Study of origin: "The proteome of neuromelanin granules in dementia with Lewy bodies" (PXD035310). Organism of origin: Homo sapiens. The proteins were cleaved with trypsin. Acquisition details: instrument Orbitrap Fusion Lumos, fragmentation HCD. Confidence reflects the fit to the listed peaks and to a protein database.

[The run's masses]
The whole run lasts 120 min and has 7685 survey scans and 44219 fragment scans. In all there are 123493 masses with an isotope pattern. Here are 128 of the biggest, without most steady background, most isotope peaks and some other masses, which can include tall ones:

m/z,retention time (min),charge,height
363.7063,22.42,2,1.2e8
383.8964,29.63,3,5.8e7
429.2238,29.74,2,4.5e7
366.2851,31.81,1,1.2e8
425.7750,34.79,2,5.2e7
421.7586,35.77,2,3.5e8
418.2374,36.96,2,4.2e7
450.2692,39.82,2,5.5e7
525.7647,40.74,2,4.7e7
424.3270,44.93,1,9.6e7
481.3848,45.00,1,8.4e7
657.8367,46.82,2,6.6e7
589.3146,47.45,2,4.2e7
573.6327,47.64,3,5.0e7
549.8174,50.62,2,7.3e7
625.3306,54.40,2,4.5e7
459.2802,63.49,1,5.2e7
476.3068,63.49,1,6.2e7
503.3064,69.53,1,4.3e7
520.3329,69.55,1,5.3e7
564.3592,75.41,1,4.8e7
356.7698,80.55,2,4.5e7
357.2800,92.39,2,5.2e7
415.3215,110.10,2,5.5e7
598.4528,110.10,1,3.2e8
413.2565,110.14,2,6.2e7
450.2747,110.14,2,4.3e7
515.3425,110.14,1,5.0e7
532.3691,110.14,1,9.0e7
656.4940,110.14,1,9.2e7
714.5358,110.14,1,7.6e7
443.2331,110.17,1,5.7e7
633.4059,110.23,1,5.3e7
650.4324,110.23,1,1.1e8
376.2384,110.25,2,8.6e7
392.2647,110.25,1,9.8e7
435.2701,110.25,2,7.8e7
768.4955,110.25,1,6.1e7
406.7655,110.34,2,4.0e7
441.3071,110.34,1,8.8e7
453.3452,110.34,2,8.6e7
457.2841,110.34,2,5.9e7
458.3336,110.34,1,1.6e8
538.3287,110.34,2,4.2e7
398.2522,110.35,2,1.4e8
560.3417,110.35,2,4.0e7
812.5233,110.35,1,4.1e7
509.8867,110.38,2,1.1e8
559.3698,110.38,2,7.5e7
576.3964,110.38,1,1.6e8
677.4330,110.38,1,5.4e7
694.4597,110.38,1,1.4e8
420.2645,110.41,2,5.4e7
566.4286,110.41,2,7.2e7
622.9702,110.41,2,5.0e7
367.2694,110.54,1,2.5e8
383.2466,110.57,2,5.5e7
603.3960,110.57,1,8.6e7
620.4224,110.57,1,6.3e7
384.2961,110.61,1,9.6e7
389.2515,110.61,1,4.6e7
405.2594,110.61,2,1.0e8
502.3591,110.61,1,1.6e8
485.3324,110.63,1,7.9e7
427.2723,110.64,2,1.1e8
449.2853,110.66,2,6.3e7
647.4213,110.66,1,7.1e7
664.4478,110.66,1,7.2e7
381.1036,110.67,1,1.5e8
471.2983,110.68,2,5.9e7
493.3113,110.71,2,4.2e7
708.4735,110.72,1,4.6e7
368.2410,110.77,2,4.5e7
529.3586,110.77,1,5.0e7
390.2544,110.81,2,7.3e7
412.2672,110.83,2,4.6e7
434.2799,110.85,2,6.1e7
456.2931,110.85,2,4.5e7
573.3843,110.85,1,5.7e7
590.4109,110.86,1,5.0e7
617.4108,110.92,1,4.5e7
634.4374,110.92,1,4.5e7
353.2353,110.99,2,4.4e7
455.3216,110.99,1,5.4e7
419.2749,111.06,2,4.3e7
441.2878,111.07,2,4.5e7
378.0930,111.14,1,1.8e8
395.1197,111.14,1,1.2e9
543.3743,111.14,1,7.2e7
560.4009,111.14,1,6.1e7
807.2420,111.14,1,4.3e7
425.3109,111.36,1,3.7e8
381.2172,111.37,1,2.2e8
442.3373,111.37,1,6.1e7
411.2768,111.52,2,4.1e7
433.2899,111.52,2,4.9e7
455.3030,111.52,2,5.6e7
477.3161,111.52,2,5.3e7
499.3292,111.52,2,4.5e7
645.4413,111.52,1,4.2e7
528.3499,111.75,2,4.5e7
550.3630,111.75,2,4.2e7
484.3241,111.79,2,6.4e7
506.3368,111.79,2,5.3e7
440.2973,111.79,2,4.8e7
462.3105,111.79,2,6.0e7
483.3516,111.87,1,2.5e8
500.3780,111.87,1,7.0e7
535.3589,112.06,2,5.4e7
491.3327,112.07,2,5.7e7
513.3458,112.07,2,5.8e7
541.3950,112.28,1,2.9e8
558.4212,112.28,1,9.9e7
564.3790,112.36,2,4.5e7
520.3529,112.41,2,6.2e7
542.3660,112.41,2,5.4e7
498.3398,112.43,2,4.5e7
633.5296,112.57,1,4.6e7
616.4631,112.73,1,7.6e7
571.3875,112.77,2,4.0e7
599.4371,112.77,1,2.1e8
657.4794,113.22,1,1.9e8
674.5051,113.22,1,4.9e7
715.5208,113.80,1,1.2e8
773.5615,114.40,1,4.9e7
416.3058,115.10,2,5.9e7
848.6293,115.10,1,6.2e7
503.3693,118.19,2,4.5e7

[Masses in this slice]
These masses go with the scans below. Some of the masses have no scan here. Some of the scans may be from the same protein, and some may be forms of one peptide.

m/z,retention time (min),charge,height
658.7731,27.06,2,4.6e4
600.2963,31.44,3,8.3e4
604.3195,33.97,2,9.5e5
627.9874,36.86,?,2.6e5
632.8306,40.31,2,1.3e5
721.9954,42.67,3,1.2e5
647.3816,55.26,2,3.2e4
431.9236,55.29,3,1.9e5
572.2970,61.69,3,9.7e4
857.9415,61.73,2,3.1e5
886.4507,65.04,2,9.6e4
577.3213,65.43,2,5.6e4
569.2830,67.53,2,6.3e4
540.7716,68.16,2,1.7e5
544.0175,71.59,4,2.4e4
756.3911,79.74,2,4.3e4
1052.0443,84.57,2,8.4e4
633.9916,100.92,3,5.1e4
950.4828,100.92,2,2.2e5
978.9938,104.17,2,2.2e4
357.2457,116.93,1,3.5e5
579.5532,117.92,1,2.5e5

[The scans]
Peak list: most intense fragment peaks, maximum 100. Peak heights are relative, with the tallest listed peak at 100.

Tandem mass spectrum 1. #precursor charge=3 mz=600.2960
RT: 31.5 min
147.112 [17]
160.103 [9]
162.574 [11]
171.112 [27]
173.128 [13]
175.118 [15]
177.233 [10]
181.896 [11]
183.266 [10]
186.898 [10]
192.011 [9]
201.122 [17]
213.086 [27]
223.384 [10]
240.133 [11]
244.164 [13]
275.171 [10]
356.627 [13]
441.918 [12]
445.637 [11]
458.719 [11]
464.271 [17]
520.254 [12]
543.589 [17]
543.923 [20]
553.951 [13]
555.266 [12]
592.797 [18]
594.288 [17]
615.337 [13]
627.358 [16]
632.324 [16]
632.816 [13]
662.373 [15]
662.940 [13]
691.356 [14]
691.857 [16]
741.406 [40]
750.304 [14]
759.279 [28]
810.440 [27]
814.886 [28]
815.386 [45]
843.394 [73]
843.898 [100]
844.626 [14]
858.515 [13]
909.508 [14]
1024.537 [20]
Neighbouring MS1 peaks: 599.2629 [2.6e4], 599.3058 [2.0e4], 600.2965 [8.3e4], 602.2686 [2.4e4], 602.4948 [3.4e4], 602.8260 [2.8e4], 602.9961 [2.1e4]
Peak labels: 147.112 [y1]; 275.171 [y2]; 810.440 [y6]; 909.508 [y7]; 1024.537 [y8]; 691.356 [y11 2+]; 814.886 [y13 2+]; 543.589 [y13 3+]; 843.394 [y14 2+]; 171.112 [b2]; 632.324 [y10-NH3 2+]; 240.133 [b3-H2O]; 594.288 [precursor-H2O 3+]; 543.923 [y13 3+ iso1]; 691.857 [y11 2+ iso1]; 815.386 [y13 2+ iso1]; 843.898 [y14 2+ iso1]
Interpretation: IGSC(cam)TQQDVELH(cam)VQK 60%; alternatively IGSC(cam)TQQDVE(cam)LHVQK 15%
From: Aspartate--tRNA ligase, cytoplasmic (DARS1, P14868), if the peptide is right

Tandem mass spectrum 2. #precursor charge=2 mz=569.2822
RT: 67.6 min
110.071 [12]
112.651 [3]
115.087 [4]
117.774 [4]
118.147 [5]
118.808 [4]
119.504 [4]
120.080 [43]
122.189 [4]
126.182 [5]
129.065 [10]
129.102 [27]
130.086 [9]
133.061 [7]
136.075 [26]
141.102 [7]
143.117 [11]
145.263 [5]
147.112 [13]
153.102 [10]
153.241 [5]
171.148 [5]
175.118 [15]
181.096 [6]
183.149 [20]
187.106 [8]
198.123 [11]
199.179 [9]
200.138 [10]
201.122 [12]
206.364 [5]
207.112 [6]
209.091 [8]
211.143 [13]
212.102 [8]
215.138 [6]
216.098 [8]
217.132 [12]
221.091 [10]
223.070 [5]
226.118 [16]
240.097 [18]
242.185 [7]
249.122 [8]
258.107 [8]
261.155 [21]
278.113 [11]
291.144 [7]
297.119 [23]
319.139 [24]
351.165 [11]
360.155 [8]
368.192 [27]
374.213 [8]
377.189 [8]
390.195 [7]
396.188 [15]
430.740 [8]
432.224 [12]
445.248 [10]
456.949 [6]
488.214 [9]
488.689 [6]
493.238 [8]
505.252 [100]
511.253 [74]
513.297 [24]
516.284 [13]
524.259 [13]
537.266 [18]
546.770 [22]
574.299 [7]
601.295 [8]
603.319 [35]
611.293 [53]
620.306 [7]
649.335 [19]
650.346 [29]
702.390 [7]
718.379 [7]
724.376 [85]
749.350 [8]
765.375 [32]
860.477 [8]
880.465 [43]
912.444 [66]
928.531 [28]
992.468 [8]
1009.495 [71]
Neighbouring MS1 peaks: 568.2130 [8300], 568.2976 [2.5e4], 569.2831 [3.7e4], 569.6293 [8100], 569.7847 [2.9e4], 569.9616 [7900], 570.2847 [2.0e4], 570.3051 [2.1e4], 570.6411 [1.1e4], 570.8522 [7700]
Peak labels: 147.112 [y1]; 261.155 [y2]; 390.195 [y3]; 537.266 [y4]; 650.346 [y5]; 765.375 [y6]; 912.444 [y7]; 1009.495 [y8]; 505.252 [y8 2+]; 129.065 [b1]; 226.118 [b2]; 488.214 [b4]; 601.295 [b5]; 129.102 [y1-H2O]; 130.086 [y1-NH3]; 992.468 [y8-NH3]; 198.123 [a2]; 360.155 [internal-PFD]; 620.306 [internal-PFDLF]; 749.350 [internal-PFDLFE]; 120.080 [imm F]
Interpretation: (cam)-APFDLFENK 80%
From: Heat shock protein HSP 90-beta (HSP90AB1, P08238) (or a close relative), if the peptide is right

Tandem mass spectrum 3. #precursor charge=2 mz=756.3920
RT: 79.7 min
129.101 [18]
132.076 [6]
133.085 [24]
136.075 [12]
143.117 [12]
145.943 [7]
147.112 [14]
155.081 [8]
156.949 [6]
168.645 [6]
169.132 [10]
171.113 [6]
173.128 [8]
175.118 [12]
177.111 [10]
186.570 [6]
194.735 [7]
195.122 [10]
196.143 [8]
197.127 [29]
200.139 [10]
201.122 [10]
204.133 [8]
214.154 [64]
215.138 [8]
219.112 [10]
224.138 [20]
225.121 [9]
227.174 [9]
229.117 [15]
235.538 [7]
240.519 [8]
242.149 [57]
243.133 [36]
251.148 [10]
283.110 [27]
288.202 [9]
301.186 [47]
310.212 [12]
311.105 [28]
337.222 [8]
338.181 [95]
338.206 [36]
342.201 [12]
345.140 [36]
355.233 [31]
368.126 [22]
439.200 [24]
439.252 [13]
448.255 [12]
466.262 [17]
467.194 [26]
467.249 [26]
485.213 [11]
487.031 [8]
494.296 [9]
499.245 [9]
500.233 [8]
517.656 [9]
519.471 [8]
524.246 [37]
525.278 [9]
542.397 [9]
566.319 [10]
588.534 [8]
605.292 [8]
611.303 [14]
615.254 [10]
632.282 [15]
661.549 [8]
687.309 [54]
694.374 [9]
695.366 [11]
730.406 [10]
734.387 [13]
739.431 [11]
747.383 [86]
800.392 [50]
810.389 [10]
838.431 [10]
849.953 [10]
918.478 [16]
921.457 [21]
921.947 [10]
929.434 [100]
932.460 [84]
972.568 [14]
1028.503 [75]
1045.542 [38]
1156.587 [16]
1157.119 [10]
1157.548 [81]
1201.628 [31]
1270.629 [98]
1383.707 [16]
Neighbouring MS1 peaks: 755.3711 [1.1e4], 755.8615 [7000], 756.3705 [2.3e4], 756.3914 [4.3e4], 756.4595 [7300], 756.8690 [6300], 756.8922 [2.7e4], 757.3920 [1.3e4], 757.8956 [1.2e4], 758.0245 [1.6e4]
Peak labels: 175.118 [y1]; 338.181 [y2]; 524.246 [y4]; 687.309 [y5]; 800.392 [y6]; 929.434 [y7]; 1028.503 [y8]; 1157.548 [y9]; 1270.629 [y10]; 1383.707 [y11]; 242.149 [b2]; 355.233 [b3]; 224.138 [b2-H2O]; 225.121 [b2-NH3]; 337.222 [b3-H2O]; 338.206 [b3-NH3]; 466.262 [b4-H2O]; 467.249 [b4-NH3]; 566.319 [b5-NH3]; 694.374 [b6-H2O]; 695.366 [b6-NH3]; 1156.587 [b10-H2O]; 214.154 [a2]; 747.383 [precursor-H2O 2+]; 201.122 [internal-EV-CO]; 215.138 [internal-LE-CO]; 227.174 [internal-LL]; 229.117 [internal-EV]; 243.133 [internal-LE]; 342.201 [internal-LEV]; 136.075 [imm Y]
Interpretation: QLLEVELYADYR 99%
From: Seipin (BSCL2, Q96G97)

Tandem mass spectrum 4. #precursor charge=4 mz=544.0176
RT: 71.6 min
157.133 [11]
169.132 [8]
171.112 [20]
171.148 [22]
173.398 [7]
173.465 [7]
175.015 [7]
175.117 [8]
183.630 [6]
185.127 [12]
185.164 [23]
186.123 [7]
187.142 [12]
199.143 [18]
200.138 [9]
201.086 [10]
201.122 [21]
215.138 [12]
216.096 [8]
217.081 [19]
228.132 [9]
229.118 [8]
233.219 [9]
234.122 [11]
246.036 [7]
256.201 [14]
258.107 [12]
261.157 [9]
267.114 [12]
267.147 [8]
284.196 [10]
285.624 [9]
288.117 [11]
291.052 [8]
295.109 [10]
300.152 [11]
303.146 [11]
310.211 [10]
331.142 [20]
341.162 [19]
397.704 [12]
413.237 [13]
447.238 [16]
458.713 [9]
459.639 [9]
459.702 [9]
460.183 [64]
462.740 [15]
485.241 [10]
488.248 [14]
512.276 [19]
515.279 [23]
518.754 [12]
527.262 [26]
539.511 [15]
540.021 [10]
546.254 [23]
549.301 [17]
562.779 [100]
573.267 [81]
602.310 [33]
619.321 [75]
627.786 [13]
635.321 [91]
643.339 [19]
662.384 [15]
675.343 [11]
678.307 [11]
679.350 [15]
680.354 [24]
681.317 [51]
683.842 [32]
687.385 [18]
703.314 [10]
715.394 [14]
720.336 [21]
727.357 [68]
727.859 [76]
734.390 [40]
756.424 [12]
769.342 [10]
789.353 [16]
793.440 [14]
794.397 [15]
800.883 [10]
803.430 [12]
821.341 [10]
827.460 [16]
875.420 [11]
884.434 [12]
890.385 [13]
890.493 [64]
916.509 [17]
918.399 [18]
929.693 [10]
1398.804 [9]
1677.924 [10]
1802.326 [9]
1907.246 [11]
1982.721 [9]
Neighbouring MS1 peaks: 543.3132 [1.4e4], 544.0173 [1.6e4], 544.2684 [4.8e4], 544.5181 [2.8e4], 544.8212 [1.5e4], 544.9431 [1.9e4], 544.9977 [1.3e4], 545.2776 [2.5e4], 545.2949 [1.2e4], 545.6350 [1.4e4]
Peak labels: 462.740 [y7 2+]; 527.262 [y8 2+]; 562.779 [y9 2+]; 619.321 [y10 2+]; 683.842 [y11 2+]; 727.357 [y12 2+]; 485.241 [y12 3+]; 331.142 [b2]; 460.183 [b3]; 573.267 [b4]; 720.336 [b5]; 789.353 [b6-H2O]; 918.399 [b7-H2O]; 303.146 [a2]; 539.511 [precursor-H2O 4+]; 727.859 [y12 2+ iso1]
Interpretation: (cam)-C(cam)LELFSELAEDKENYKK 70%
From: Heat shock protein HSP 90-beta (HSP90AB1, P08238), if the peptide is right

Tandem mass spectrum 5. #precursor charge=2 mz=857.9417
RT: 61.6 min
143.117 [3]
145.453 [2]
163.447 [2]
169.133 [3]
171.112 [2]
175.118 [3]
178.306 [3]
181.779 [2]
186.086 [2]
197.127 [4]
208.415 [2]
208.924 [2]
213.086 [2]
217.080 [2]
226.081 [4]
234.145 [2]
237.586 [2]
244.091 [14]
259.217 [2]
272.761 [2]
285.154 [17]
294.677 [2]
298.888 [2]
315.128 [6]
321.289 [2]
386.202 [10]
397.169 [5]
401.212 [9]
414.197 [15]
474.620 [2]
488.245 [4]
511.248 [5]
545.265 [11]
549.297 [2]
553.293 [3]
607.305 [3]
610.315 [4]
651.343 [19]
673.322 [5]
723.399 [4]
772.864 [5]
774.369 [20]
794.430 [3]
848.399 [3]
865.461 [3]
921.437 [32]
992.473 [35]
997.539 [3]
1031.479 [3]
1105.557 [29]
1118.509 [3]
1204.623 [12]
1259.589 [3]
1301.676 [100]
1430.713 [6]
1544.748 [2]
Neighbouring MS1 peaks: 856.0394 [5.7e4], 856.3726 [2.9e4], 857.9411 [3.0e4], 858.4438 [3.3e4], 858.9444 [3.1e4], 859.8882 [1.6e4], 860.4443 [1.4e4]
Peak labels: 175.118 [y1]; 401.212 [y3]; 488.245 [y4]; 545.265 [y5]; 673.322 [y6]; 774.369 [y7]; 921.437 [y8]; 992.473 [y9]; 1105.557 [y10]; 1204.623 [y11]; 1301.676 [y12]; 651.343 [y12 2+]; 1430.713 [y13]; 1544.748 [y14]; 171.112 [b2]; 285.154 [b3]; 414.197 [b4]; 511.248 [b5]; 610.315 [b6]; 723.399 [b7]; 794.430 [b8]; 397.169 [b4-NH3]; 143.117 [a2]; 386.202 [a4]; 169.133 [internal-PV-CO]; 186.086 [internal-AN]; 197.127 [internal-PV]; 226.081 [internal-NE-H2O]; 244.091 [internal-NE]; 315.128 [internal-ANE]
Interpretation: VANEPVLAFTQGSPER 99%
From: Delta-1-pyrroline-5-carboxylate dehydrogenase, mitochondrial (ALDH4A1, P30038)

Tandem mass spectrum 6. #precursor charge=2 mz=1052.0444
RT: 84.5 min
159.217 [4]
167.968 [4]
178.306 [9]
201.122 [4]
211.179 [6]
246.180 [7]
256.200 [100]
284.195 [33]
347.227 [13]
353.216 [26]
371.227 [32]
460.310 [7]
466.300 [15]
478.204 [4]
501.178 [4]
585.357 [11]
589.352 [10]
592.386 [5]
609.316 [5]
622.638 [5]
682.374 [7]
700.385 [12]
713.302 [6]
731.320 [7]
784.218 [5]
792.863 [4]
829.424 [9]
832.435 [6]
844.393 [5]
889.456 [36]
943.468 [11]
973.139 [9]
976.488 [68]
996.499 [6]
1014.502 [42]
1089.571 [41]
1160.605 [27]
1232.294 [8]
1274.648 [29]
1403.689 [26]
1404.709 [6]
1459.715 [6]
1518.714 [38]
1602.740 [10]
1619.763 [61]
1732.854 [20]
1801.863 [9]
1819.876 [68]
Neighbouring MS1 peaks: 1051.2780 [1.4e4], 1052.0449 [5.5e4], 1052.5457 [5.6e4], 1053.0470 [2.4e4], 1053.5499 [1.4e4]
Peak labels: 246.180 [y2]; 347.227 [y3]; 460.310 [y4]; 589.352 [y5]; 832.435 [y7]; 889.456 [y8]; 976.488 [y9]; 1089.571 [y10]; 1160.605 [y11]; 1274.648 [y12]; 1403.689 [y13]; 1518.714 [y14]; 1619.763 [y15]; 1732.854 [y16]; 1819.876 [y17]; 284.195 [b2]; 371.227 [b3]; 585.357 [b5]; 700.385 [b6]; 829.424 [b7]; 943.468 [b8]; 1014.502 [b9]; 1602.740 [y15-NH3]; 1801.863 [y17-H2O]; 353.216 [b3-H2O]; 466.300 [b4-H2O]; 682.374 [b6-H2O]; 996.499 [b9-H2O]; 256.200 [a2]; 201.122 [internal-IS]
Interpretation: (cam)-LISLTDENALSGNEELTVK 60%
From: Endoplasmin (HSP90B1, P14625), if the peptide is right

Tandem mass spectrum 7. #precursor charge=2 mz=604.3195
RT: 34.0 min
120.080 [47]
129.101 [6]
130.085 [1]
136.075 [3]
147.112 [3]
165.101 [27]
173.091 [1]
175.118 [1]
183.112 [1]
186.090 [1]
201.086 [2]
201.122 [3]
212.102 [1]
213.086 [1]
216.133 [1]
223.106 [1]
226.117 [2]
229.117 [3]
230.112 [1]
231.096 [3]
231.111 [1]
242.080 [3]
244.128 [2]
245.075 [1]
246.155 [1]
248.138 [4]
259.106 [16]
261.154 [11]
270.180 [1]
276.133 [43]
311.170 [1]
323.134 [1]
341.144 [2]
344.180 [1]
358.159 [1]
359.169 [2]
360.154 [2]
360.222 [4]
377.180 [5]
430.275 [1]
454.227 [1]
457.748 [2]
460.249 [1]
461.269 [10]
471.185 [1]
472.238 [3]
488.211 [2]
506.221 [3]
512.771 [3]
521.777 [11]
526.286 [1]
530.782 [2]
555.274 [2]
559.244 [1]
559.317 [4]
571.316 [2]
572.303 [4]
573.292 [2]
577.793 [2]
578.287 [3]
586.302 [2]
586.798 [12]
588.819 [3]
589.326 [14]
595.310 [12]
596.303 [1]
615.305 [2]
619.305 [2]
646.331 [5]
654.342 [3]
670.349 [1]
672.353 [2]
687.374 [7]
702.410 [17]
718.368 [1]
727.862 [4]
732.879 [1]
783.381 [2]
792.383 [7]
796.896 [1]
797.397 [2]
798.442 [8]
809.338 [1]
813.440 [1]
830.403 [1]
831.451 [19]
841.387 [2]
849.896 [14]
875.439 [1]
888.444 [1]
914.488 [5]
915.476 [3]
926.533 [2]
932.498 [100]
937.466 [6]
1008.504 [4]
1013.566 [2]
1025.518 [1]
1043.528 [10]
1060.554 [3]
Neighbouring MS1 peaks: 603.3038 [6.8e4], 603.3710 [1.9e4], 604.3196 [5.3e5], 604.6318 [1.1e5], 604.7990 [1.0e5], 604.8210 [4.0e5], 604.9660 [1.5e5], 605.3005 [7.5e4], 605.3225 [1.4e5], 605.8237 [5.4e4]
Peak labels: 147.112 [y1]; 261.154 [y2]; 360.222 [y3]; 461.269 [y4]; 589.326 [y5]; 702.410 [y6]; 831.451 [y7]; 932.498 [y8]; 1060.554 [y9]; 530.782 [y9 2+]; 276.133 [b2]; 377.180 [b3]; 506.221 [b4]; 619.305 [b5]; 129.101 [y1-H2O]; 130.085 [y1-NH3]; 244.128 [y2-NH3]; 571.316 [y5-H2O]; 572.303 [y5-NH3]; 813.440 [y7-H2O]; 914.488 [y8-H2O]; 915.476 [y8-NH3]; 457.748 [y8-H2O 2+]; 521.777 [y9-H2O 2+]; 259.106 [b2-NH3]; 359.169 [b3-H2O]; 360.154 [b3-NH3]; 488.211 [b4-H2O]; 830.403 [b7-H2O]; 248.138 [a2]; 595.310 [precursor-H2O 2+]; 183.112 [internal-TV-H2O]; 201.122 [internal-TV]; 212.102 [internal-QT-H2O]; 213.086 [internal-TE-H2O]; 230.112 [internal-QT]; 231.096 [internal-TE]; 344.180 [internal-TEI]; 472.238 [internal-QTEI]; 120.080 [imm F]
Interpretation: FQTEIQTVNK 99%
From: Aspartate--tRNA ligase, cytoplasmic (DARS1, P14868)
Further peaks fit a co-eluting peptide: EAASYQEALAR, 2+, precursor 604.80. Ions: 175.118 [y1]; 201.086 [b2]; 246.155 [y2]; 430.275 [y4]; 559.317 [y5]; 687.374 [y6]; 937.466 [y8]; 1008.504 [y9]

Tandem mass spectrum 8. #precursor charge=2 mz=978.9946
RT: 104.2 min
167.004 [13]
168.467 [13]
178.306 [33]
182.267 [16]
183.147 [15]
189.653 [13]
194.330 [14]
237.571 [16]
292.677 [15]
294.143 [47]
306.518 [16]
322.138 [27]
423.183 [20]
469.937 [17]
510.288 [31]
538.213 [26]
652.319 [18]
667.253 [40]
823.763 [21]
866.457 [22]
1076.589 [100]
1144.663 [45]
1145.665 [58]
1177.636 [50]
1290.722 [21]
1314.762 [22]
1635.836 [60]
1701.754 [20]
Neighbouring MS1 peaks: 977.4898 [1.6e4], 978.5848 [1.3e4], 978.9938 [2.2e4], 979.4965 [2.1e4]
Peak labels: 866.457 [y8]; 1076.589 [y10]; 1177.636 [y11]; 1290.722 [y12]; 1635.836 [y15]; 322.138 [b2]; 423.183 [b3]; 538.213 [b4]; 667.253 [b5]; 294.143 [a2]
Interpretation: (cam)-TYTDELTPIESAVSVFK 30%
From: NADH dehydrogenase [ubiquinone] iron-sulfur protein 3, mitochondrial (NDUFS3, O75489), if the peptide is right

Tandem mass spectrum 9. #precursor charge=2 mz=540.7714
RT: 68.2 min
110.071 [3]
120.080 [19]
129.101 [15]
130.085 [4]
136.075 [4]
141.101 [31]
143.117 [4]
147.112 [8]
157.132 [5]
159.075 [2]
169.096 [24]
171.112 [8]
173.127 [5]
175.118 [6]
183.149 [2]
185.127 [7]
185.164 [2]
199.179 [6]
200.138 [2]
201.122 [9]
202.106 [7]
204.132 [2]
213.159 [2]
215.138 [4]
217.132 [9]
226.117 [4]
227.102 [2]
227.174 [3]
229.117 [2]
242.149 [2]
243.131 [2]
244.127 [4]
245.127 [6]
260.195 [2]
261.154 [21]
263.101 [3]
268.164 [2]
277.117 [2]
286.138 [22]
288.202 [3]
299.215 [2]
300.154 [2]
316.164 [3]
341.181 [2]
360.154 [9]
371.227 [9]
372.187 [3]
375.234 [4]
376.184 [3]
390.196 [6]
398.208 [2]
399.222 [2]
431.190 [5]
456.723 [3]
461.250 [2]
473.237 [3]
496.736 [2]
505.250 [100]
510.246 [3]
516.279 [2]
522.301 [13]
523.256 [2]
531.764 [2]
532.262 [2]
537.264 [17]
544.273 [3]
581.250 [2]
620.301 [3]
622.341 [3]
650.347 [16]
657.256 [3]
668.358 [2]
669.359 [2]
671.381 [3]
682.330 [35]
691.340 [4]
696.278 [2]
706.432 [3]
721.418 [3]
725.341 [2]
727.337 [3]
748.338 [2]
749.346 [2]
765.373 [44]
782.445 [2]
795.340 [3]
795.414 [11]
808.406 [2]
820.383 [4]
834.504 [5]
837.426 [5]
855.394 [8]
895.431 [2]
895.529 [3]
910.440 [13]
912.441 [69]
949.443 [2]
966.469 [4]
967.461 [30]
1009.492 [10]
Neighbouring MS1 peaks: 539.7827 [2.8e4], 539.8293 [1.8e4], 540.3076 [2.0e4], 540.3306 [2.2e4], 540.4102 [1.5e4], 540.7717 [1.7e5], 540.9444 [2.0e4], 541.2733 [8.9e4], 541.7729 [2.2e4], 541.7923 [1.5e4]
Peak labels: 147.112 [y1]; 261.154 [y2]; 390.196 [y3]; 537.264 [y4]; 650.347 [y5]; 765.373 [y6]; 912.441 [y7]; 456.723 [y7 2+]; 1009.492 [y8]; 505.250 [y8 2+]; 169.096 [b2]; 316.164 [b3]; 431.190 [b4]; 544.273 [b5]; 691.340 [b6]; 820.383 [b7]; 129.101 [y1-H2O]; 130.085 [y1-NH3]; 244.127 [y2-NH3]; 372.187 [y3-H2O]; 496.736 [y8-NH3 2+]; 141.101 [a2]; 516.279 [a5]; 531.764 [precursor-H2O 2+]; 201.122 [internal-DL-CO]; 217.132 [internal-PF-CO]; 229.117 [internal-DL]; 245.127 [internal-PF]; 263.101 [internal-FD]; 277.117 [internal-FE]; 360.154 [internal-PFD]; 376.184 [internal-FDL]; 473.237 [internal-PFDL]; 620.301 [internal-PFDLF]; 749.346 [internal-PFDLFE]; 120.080 [imm F]; 532.262 [precursor-H2O 2+ iso1]
Interpretation: APFDLFENK 99%
From: Heat shock protein HSP 90-beta (HSP90AB1, P08238) (or a close relative)
Further peaks fit a co-eluting peptide: LGDIC(cam)FSLR, 2+, precursor 540.78. Ions: 171.112 [b2]; 175.118 [y1]; 286.138 [b3]; 288.202 [y2]; 375.234 [y3]; 399.222 [b4]; 522.301 [y4]; 682.330 [y5]; 795.414 [y6]; 910.440 [y7]; 967.461 [y8]

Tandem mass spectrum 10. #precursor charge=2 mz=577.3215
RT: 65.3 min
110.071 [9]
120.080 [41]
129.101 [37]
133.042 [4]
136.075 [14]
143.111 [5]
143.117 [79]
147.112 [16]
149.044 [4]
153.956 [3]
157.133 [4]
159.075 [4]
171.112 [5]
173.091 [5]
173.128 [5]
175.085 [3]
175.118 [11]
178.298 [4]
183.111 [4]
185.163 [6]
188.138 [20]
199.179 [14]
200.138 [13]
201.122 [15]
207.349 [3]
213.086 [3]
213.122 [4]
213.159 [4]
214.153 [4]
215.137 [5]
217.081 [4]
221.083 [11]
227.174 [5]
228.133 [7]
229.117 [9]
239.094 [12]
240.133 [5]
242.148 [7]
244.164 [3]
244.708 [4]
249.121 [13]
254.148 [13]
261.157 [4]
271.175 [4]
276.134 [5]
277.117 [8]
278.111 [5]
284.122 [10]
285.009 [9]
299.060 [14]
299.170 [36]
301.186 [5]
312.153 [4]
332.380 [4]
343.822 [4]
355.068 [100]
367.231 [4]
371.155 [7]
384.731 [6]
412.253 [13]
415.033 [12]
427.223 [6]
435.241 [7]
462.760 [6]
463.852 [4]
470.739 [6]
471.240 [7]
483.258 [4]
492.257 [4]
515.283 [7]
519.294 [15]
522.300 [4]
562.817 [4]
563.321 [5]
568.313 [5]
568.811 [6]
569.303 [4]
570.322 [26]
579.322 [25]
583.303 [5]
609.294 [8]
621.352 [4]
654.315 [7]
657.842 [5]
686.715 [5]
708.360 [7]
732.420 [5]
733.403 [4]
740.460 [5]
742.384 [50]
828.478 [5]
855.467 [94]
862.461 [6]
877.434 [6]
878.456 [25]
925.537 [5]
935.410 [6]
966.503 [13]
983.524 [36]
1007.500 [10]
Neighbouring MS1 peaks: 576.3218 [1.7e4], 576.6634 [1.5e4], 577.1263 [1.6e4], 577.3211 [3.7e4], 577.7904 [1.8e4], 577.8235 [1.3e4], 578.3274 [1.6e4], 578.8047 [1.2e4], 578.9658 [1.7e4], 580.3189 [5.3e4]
Peak labels: 175.118 [y1]; 522.300 [y4]; 579.322 [y5]; 742.384 [y6]; 855.467 [y7]; 983.524 [y8]; 171.112 [b1]; 299.170 [b2]; 412.253 [b3]; 966.503 [y8-NH3]; 143.117 [a1]; 271.175 [a2]; 568.313 [precursor-H2O 2+]; 568.811 [precursor-NH3 2+]; 136.075 [imm Y]
Interpretation: (cam)-IQLYGAYLR 90%
From: Seipin (BSCL2, Q96G97)

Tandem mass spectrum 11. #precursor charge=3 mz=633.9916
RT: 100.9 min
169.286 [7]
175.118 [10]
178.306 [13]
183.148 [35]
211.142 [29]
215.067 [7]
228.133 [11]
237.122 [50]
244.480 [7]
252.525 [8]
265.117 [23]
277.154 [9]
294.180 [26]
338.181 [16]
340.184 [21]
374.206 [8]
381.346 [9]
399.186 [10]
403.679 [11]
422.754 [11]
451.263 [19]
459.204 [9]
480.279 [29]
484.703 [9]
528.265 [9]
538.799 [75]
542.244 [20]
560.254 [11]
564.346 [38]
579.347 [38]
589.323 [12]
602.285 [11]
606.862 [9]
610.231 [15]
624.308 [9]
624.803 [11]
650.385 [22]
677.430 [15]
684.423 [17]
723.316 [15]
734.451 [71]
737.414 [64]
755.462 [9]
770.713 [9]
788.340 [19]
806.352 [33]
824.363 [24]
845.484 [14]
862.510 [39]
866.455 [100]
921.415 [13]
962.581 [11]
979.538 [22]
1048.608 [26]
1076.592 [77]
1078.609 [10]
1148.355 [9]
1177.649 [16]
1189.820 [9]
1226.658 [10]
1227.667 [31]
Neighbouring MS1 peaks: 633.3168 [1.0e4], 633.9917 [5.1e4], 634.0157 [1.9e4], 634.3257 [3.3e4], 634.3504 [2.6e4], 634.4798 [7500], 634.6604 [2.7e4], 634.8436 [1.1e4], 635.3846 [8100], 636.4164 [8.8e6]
Peak labels: 294.180 [y2]; 480.279 [y4]; 579.347 [y5]; 650.385 [y6]; 737.414 [y7]; 866.455 [y8]; 979.538 [y9]; 1076.592 [y10]; 538.799 [y10 2+]; 1177.649 [y11]; 589.323 [y11 2+]; 265.117 [b2]; 610.231 [b5]; 723.316 [b6]; 824.363 [b7]; 921.415 [b8]; 277.154 [y2-NH3]; 806.352 [b7-H2O]; 237.122 [a2]; 183.148 [internal-PI-CO]; 211.142 [internal-PI]; 340.184 [internal-PIE]; 459.204 [internal-TDEL]
Interpretation: TYTDELTPIESAVSVFK 99%
From: NADH dehydrogenase [ubiquinone] iron-sulfur protein 3, mitochondrial (NDUFS3, O75489)

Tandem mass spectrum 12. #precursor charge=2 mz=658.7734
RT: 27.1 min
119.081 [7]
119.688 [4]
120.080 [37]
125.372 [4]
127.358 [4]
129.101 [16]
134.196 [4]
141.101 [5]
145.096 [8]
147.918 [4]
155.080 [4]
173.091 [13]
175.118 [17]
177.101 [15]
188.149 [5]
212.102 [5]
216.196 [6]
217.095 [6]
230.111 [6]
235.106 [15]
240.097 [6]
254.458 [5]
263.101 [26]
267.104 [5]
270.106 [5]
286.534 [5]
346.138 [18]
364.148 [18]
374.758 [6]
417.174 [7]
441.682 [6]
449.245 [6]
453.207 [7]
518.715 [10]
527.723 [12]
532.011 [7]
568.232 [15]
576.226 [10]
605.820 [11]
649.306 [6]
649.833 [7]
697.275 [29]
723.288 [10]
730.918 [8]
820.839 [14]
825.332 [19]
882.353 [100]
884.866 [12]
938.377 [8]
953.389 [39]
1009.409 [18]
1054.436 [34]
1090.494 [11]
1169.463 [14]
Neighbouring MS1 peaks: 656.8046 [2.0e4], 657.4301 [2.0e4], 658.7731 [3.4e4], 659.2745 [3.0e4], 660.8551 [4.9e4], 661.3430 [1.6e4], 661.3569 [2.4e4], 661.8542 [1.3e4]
Peak labels: 175.118 [y1]; 453.207 [y3]; 568.232 [y4]; 697.275 [y5]; 825.332 [y6]; 882.353 [y7]; 441.682 [y7 2+]; 953.389 [y8]; 1054.436 [y9]; 527.723 [y9 2+]; 1169.463 [y10]; 263.101 [b2]; 364.148 [b3]; 518.715 [y9-H2O 2+]; 576.226 [y10-H2O 2+]; 346.138 [b3-H2O]; 417.174 [b4-H2O]; 235.106 [a2]; 145.096 [internal-TA-CO]; 155.080 [internal-TA-H2O]; 173.091 [internal-TA]; 212.102 [internal-TAG-H2O]; 230.111 [internal-TAG]; 120.080 [imm F]
Interpretation: FDTAGQEDYDR 99%
From: Cell division control protein 42 homolog (CDC42, P60953)

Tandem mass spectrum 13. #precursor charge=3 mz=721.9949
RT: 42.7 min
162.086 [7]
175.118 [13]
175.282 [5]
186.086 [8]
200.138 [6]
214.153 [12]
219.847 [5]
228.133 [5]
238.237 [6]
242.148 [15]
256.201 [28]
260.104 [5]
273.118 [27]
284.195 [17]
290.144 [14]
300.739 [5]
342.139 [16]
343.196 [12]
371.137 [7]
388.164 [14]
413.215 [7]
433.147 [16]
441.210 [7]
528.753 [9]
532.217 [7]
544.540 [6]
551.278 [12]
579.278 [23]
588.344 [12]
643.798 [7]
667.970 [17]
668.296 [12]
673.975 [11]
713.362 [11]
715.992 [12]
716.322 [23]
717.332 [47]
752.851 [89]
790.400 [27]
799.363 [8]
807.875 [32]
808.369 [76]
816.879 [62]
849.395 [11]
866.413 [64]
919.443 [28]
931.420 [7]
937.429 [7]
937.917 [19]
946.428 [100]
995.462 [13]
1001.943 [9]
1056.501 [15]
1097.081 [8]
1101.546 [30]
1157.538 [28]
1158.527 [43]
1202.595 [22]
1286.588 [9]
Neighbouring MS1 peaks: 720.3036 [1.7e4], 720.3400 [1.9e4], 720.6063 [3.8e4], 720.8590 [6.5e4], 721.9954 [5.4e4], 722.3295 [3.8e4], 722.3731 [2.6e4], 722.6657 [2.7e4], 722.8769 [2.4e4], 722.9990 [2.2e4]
Peak labels: 175.118 [y1]; 588.344 [y5]; 790.400 [y7]; 919.443 [y8]; 1056.501 [y9]; 528.753 [y9 2+]; 1157.538 [y10]; 579.278 [y10 2+]; 1286.588 [y11]; 643.798 [y11 2+]; 717.332 [y12 2+]; 752.851 [y13 2+]; 816.879 [y14 2+]; 866.413 [y15 2+]; 946.428 [y16 2+]; 673.975 [y17 3+]; 273.118 [b3]; 433.147 [b4]; 532.217 [b5]; 807.875 [y14-H2O 2+]; 808.369 [y14-NH3 2+]; 937.429 [y16-H2O 2+]; 937.917 [y16-NH3 2+]; 1001.943 [y17-NH3 2+]; 715.992 [precursor-H2O 3+]; 716.322 [precursor-NH3 3+]; 186.086 [internal-GQ]; 200.138 [internal-VQ-CO]; 228.133 [internal-VQ]; 260.104 [internal-C(cam)V]; 388.164 [internal-QC(cam)V]
Interpretation: SGQC(cam)VQAFETHESDINSVR 99%
From: Guanine nucleotide-binding protein subunit beta-5 (GNB5, O14775)

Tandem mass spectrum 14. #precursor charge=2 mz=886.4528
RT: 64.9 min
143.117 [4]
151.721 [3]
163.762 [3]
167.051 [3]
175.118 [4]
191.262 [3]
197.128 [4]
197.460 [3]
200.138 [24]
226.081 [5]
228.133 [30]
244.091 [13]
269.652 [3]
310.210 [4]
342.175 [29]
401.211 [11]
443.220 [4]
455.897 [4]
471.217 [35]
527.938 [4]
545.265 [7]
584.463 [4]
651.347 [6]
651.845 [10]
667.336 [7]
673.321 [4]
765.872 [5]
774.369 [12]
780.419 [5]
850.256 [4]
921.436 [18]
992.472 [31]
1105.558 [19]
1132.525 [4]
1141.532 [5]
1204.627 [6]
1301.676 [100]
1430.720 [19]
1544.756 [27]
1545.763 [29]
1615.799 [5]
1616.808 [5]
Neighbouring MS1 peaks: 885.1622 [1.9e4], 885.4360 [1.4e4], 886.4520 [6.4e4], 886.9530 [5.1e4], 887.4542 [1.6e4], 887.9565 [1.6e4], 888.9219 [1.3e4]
Against scan 5, the neutral mass is about 57.02 Da heavier. Recurring here: scan 5's y8, y9, y10, y11, y12, y12 2+, y13 and y14. Moved by the same mass: that scan's b2 to 228.133, b3 to 342.175, b4 to 471.217, b6 to 667.336, b7 to 780.419.
Peak labels: 175.118 [y1]; 401.211 [y3]; 545.265 [y5]; 673.321 [y6]; 774.369 [y7]; 921.436 [y8]; 992.472 [y9]; 1105.558 [y10]; 1204.627 [y11]; 1301.676 [y12]; 651.347 [y12 2+]; 1430.720 [y13]; 1544.756 [y14]; 1615.799 [y15]; 228.133 [b2]; 342.175 [b3]; 471.217 [b4]; 667.336 [b6]; 780.419 [b7]; 200.138 [a2]; 443.220 [a4]; 197.128 [internal-PV]; 226.081 [internal-NE-H2O]; 244.091 [internal-NE]; 310.210 [internal-PVL]; 1545.763 [y14 iso1]; 1616.808 [y15 iso1]
Interpretation: (cam)-VANEPVLAFTQGSPER 85%
From: Delta-1-pyrroline-5-carboxylate dehydrogenase, mitochondrial (ALDH4A1, P30038)

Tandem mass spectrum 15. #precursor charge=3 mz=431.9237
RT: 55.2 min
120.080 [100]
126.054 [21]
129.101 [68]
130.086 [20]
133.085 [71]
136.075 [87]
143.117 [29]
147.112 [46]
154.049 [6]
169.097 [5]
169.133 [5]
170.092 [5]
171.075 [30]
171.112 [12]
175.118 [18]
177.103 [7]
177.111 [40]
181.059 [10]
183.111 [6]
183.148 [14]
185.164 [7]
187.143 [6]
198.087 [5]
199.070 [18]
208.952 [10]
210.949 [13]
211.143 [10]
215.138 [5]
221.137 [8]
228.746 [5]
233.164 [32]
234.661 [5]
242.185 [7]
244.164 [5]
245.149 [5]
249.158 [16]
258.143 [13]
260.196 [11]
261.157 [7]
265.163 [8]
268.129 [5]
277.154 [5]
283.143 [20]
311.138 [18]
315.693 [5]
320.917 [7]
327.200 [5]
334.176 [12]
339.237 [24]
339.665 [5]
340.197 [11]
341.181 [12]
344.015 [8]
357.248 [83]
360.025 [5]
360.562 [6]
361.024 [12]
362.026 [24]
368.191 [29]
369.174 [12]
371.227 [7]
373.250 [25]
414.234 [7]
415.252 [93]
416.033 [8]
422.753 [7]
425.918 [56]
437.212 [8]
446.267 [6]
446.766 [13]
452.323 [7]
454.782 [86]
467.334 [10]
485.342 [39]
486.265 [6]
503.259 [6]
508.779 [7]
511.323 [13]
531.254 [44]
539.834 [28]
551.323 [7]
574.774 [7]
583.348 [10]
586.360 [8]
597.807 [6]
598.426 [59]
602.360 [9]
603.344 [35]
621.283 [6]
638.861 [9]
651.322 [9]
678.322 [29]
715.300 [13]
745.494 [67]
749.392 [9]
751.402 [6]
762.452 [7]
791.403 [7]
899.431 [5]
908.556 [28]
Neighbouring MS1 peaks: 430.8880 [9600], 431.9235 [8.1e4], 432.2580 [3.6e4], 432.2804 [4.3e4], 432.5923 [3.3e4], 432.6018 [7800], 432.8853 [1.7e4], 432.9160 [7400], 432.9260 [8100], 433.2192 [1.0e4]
Peak labels: 147.112 [y1]; 260.196 [y2]; 357.248 [y3]; 485.342 [y4]; 598.426 [y5]; 745.494 [y6]; 373.250 [y6 2+]; 908.556 [y7]; 454.782 [y7 2+]; 511.323 [y8 2+]; 539.834 [y9 2+]; 583.348 [y10 2+]; 129.101 [y1-H2O]; 130.086 [y1-NH3]; 242.185 [y2-H2O]; 339.237 [y3-H2O]; 467.334 [y4-H2O]; 234.661 [y4-NH3 2+]; 446.267 [y7-NH3 2+]; 198.087 [b2-H2O]; 199.070 [b2-NH3]; 368.191 [b4-H2O]; 369.174 [b4-NH3]; 531.254 [b5-H2O]; 678.322 [b6-H2O]; 791.403 [b7-H2O]; 508.779 [b9-H2O 2+]; 425.918 [precursor-H2O 3+]; 143.117 [internal-GL-CO]; 171.112 [internal-GL]; 183.148 [internal-PL-CO]; 211.143 [internal-PL]; 233.164 [internal-FI-CO]; 249.158 [internal-LY-CO]; 258.143 [internal-SGL]; 261.157 [internal-FI]; 277.154 [internal-LY]; 283.143 [internal-YF-CO]; 311.138 [internal-YF]; 334.176 [internal-GLY]; 452.323 [internal-IKPL]; 120.080 [imm F]; 136.075 [imm Y]
Interpretation: QSGLYFIKPLK 99%
From: Fibrinogen gamma chain (FGG, P02679)

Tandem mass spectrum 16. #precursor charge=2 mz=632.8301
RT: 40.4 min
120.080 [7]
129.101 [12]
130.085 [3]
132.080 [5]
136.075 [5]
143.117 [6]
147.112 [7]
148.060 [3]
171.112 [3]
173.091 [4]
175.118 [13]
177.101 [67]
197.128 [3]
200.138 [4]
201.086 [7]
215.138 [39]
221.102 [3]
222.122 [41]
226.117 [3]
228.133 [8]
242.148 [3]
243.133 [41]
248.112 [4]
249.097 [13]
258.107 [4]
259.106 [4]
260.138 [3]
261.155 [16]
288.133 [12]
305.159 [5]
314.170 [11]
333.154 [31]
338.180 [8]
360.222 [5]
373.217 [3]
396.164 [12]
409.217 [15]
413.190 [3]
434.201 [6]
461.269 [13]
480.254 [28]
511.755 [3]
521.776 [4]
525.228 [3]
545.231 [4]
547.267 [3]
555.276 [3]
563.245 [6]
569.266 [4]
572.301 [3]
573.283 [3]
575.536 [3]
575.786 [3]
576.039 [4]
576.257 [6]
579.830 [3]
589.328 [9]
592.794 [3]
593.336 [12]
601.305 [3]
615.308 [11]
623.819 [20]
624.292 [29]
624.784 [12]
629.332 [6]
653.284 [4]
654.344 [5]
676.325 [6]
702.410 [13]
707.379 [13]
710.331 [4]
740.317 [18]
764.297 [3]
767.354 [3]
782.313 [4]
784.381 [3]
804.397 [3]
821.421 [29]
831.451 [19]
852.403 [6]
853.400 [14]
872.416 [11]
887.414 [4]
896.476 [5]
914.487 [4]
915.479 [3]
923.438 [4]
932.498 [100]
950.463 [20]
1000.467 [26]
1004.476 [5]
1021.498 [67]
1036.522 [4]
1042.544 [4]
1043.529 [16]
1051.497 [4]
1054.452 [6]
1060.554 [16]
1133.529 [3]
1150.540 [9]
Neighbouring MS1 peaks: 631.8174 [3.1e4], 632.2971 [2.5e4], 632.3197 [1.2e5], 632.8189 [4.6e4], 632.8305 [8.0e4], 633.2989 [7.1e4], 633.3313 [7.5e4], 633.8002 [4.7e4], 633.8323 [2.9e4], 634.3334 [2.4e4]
Against scan 7, the neutral mass is about 57.02 Da heavier. The peaks in common include that scan's y2, y3, y4, y5, y6, y7, y8 and y9. Shifted by that mass: scan 7's b2 to 333.154, b3 to 434.201, b4 to 563.245, b5 to 676.325.
Peak labels: 147.112 [y1]; 261.155 [y2]; 360.222 [y3]; 461.269 [y4]; 589.328 [y5]; 702.410 [y6]; 831.451 [y7]; 932.498 [y8]; 1060.554 [y9]; 333.154 [b2]; 434.201 [b3]; 563.245 [b4]; 676.325 [b5]; 129.101 [y1-H2O]; 130.085 [y1-NH3]; 572.301 [y5-NH3]; 914.487 [y8-H2O]; 915.479 [y8-NH3]; 1042.544 [y9-H2O]; 1043.529 [y9-NH3]; 521.776 [y9-H2O 2+]; 545.231 [b4-H2O]; 887.414 [b7-H2O]; 177.101 [a1]; 305.159 [a2]; 623.819 [precursor-H2O 2+]; 120.080 [imm F]
Interpretation: (cam)-FQTEIQTVNK 85%
From: Aspartate--tRNA ligase, cytoplasmic (DARS1, P14868)

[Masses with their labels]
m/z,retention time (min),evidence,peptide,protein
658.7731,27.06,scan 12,FDTAGQEDYDR,CDC42
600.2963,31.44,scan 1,IGSC(cam)TQQDVELH(cam)VQK (uncertain),"DARS1, if the peptide is right"
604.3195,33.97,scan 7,FQTEIQTVNK,DARS1
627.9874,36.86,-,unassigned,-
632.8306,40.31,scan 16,(cam)-FQTEIQTVNK,DARS1
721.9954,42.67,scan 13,SGQC(cam)VQAFETHESDINSVR,GNB5
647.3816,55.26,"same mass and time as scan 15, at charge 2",QSGLYFIKPLK,FGG
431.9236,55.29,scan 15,QSGLYFIKPLK,FGG
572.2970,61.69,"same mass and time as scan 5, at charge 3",VANEPVLAFTQGSPER,ALDH4A1
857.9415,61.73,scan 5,VANEPVLAFTQGSPER,ALDH4A1
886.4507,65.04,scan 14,(cam)-VANEPVLAFTQGSPER,ALDH4A1
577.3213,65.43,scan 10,(cam)-IQLYGAYLR,BSCL2
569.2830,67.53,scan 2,(cam)-APFDLFENK (uncertain),"HSP90AB1 (or a close relative), if the peptide is right"
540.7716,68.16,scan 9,APFDLFENK,HSP90AB1 (or a close relative)
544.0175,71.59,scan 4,(cam)-C(cam)LELFSELAEDKENYKK (uncertain),"HSP90AB1, if the peptide is right"
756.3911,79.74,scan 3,QLLEVELYADYR,BSCL2
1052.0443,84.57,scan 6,(cam)-LISLTDENALSGNEELTVK (uncertain),"HSP90B1, if the peptide is right"
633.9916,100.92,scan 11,TYTDELTPIESAVSVFK,NDUFS3
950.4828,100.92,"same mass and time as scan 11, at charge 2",TYTDELTPIESAVSVFK,NDUFS3
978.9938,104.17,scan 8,(cam)-TYTDELTPIESAVSVFK (only a guess),"NDUFS3, if the peptide is right"
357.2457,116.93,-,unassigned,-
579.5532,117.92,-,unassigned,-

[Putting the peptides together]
- Scans 3 and 10: 2 peptides of Seipin (BSCL2, Q96G97). These scans cover residues 177-188 and 207-215 of its 398 residues.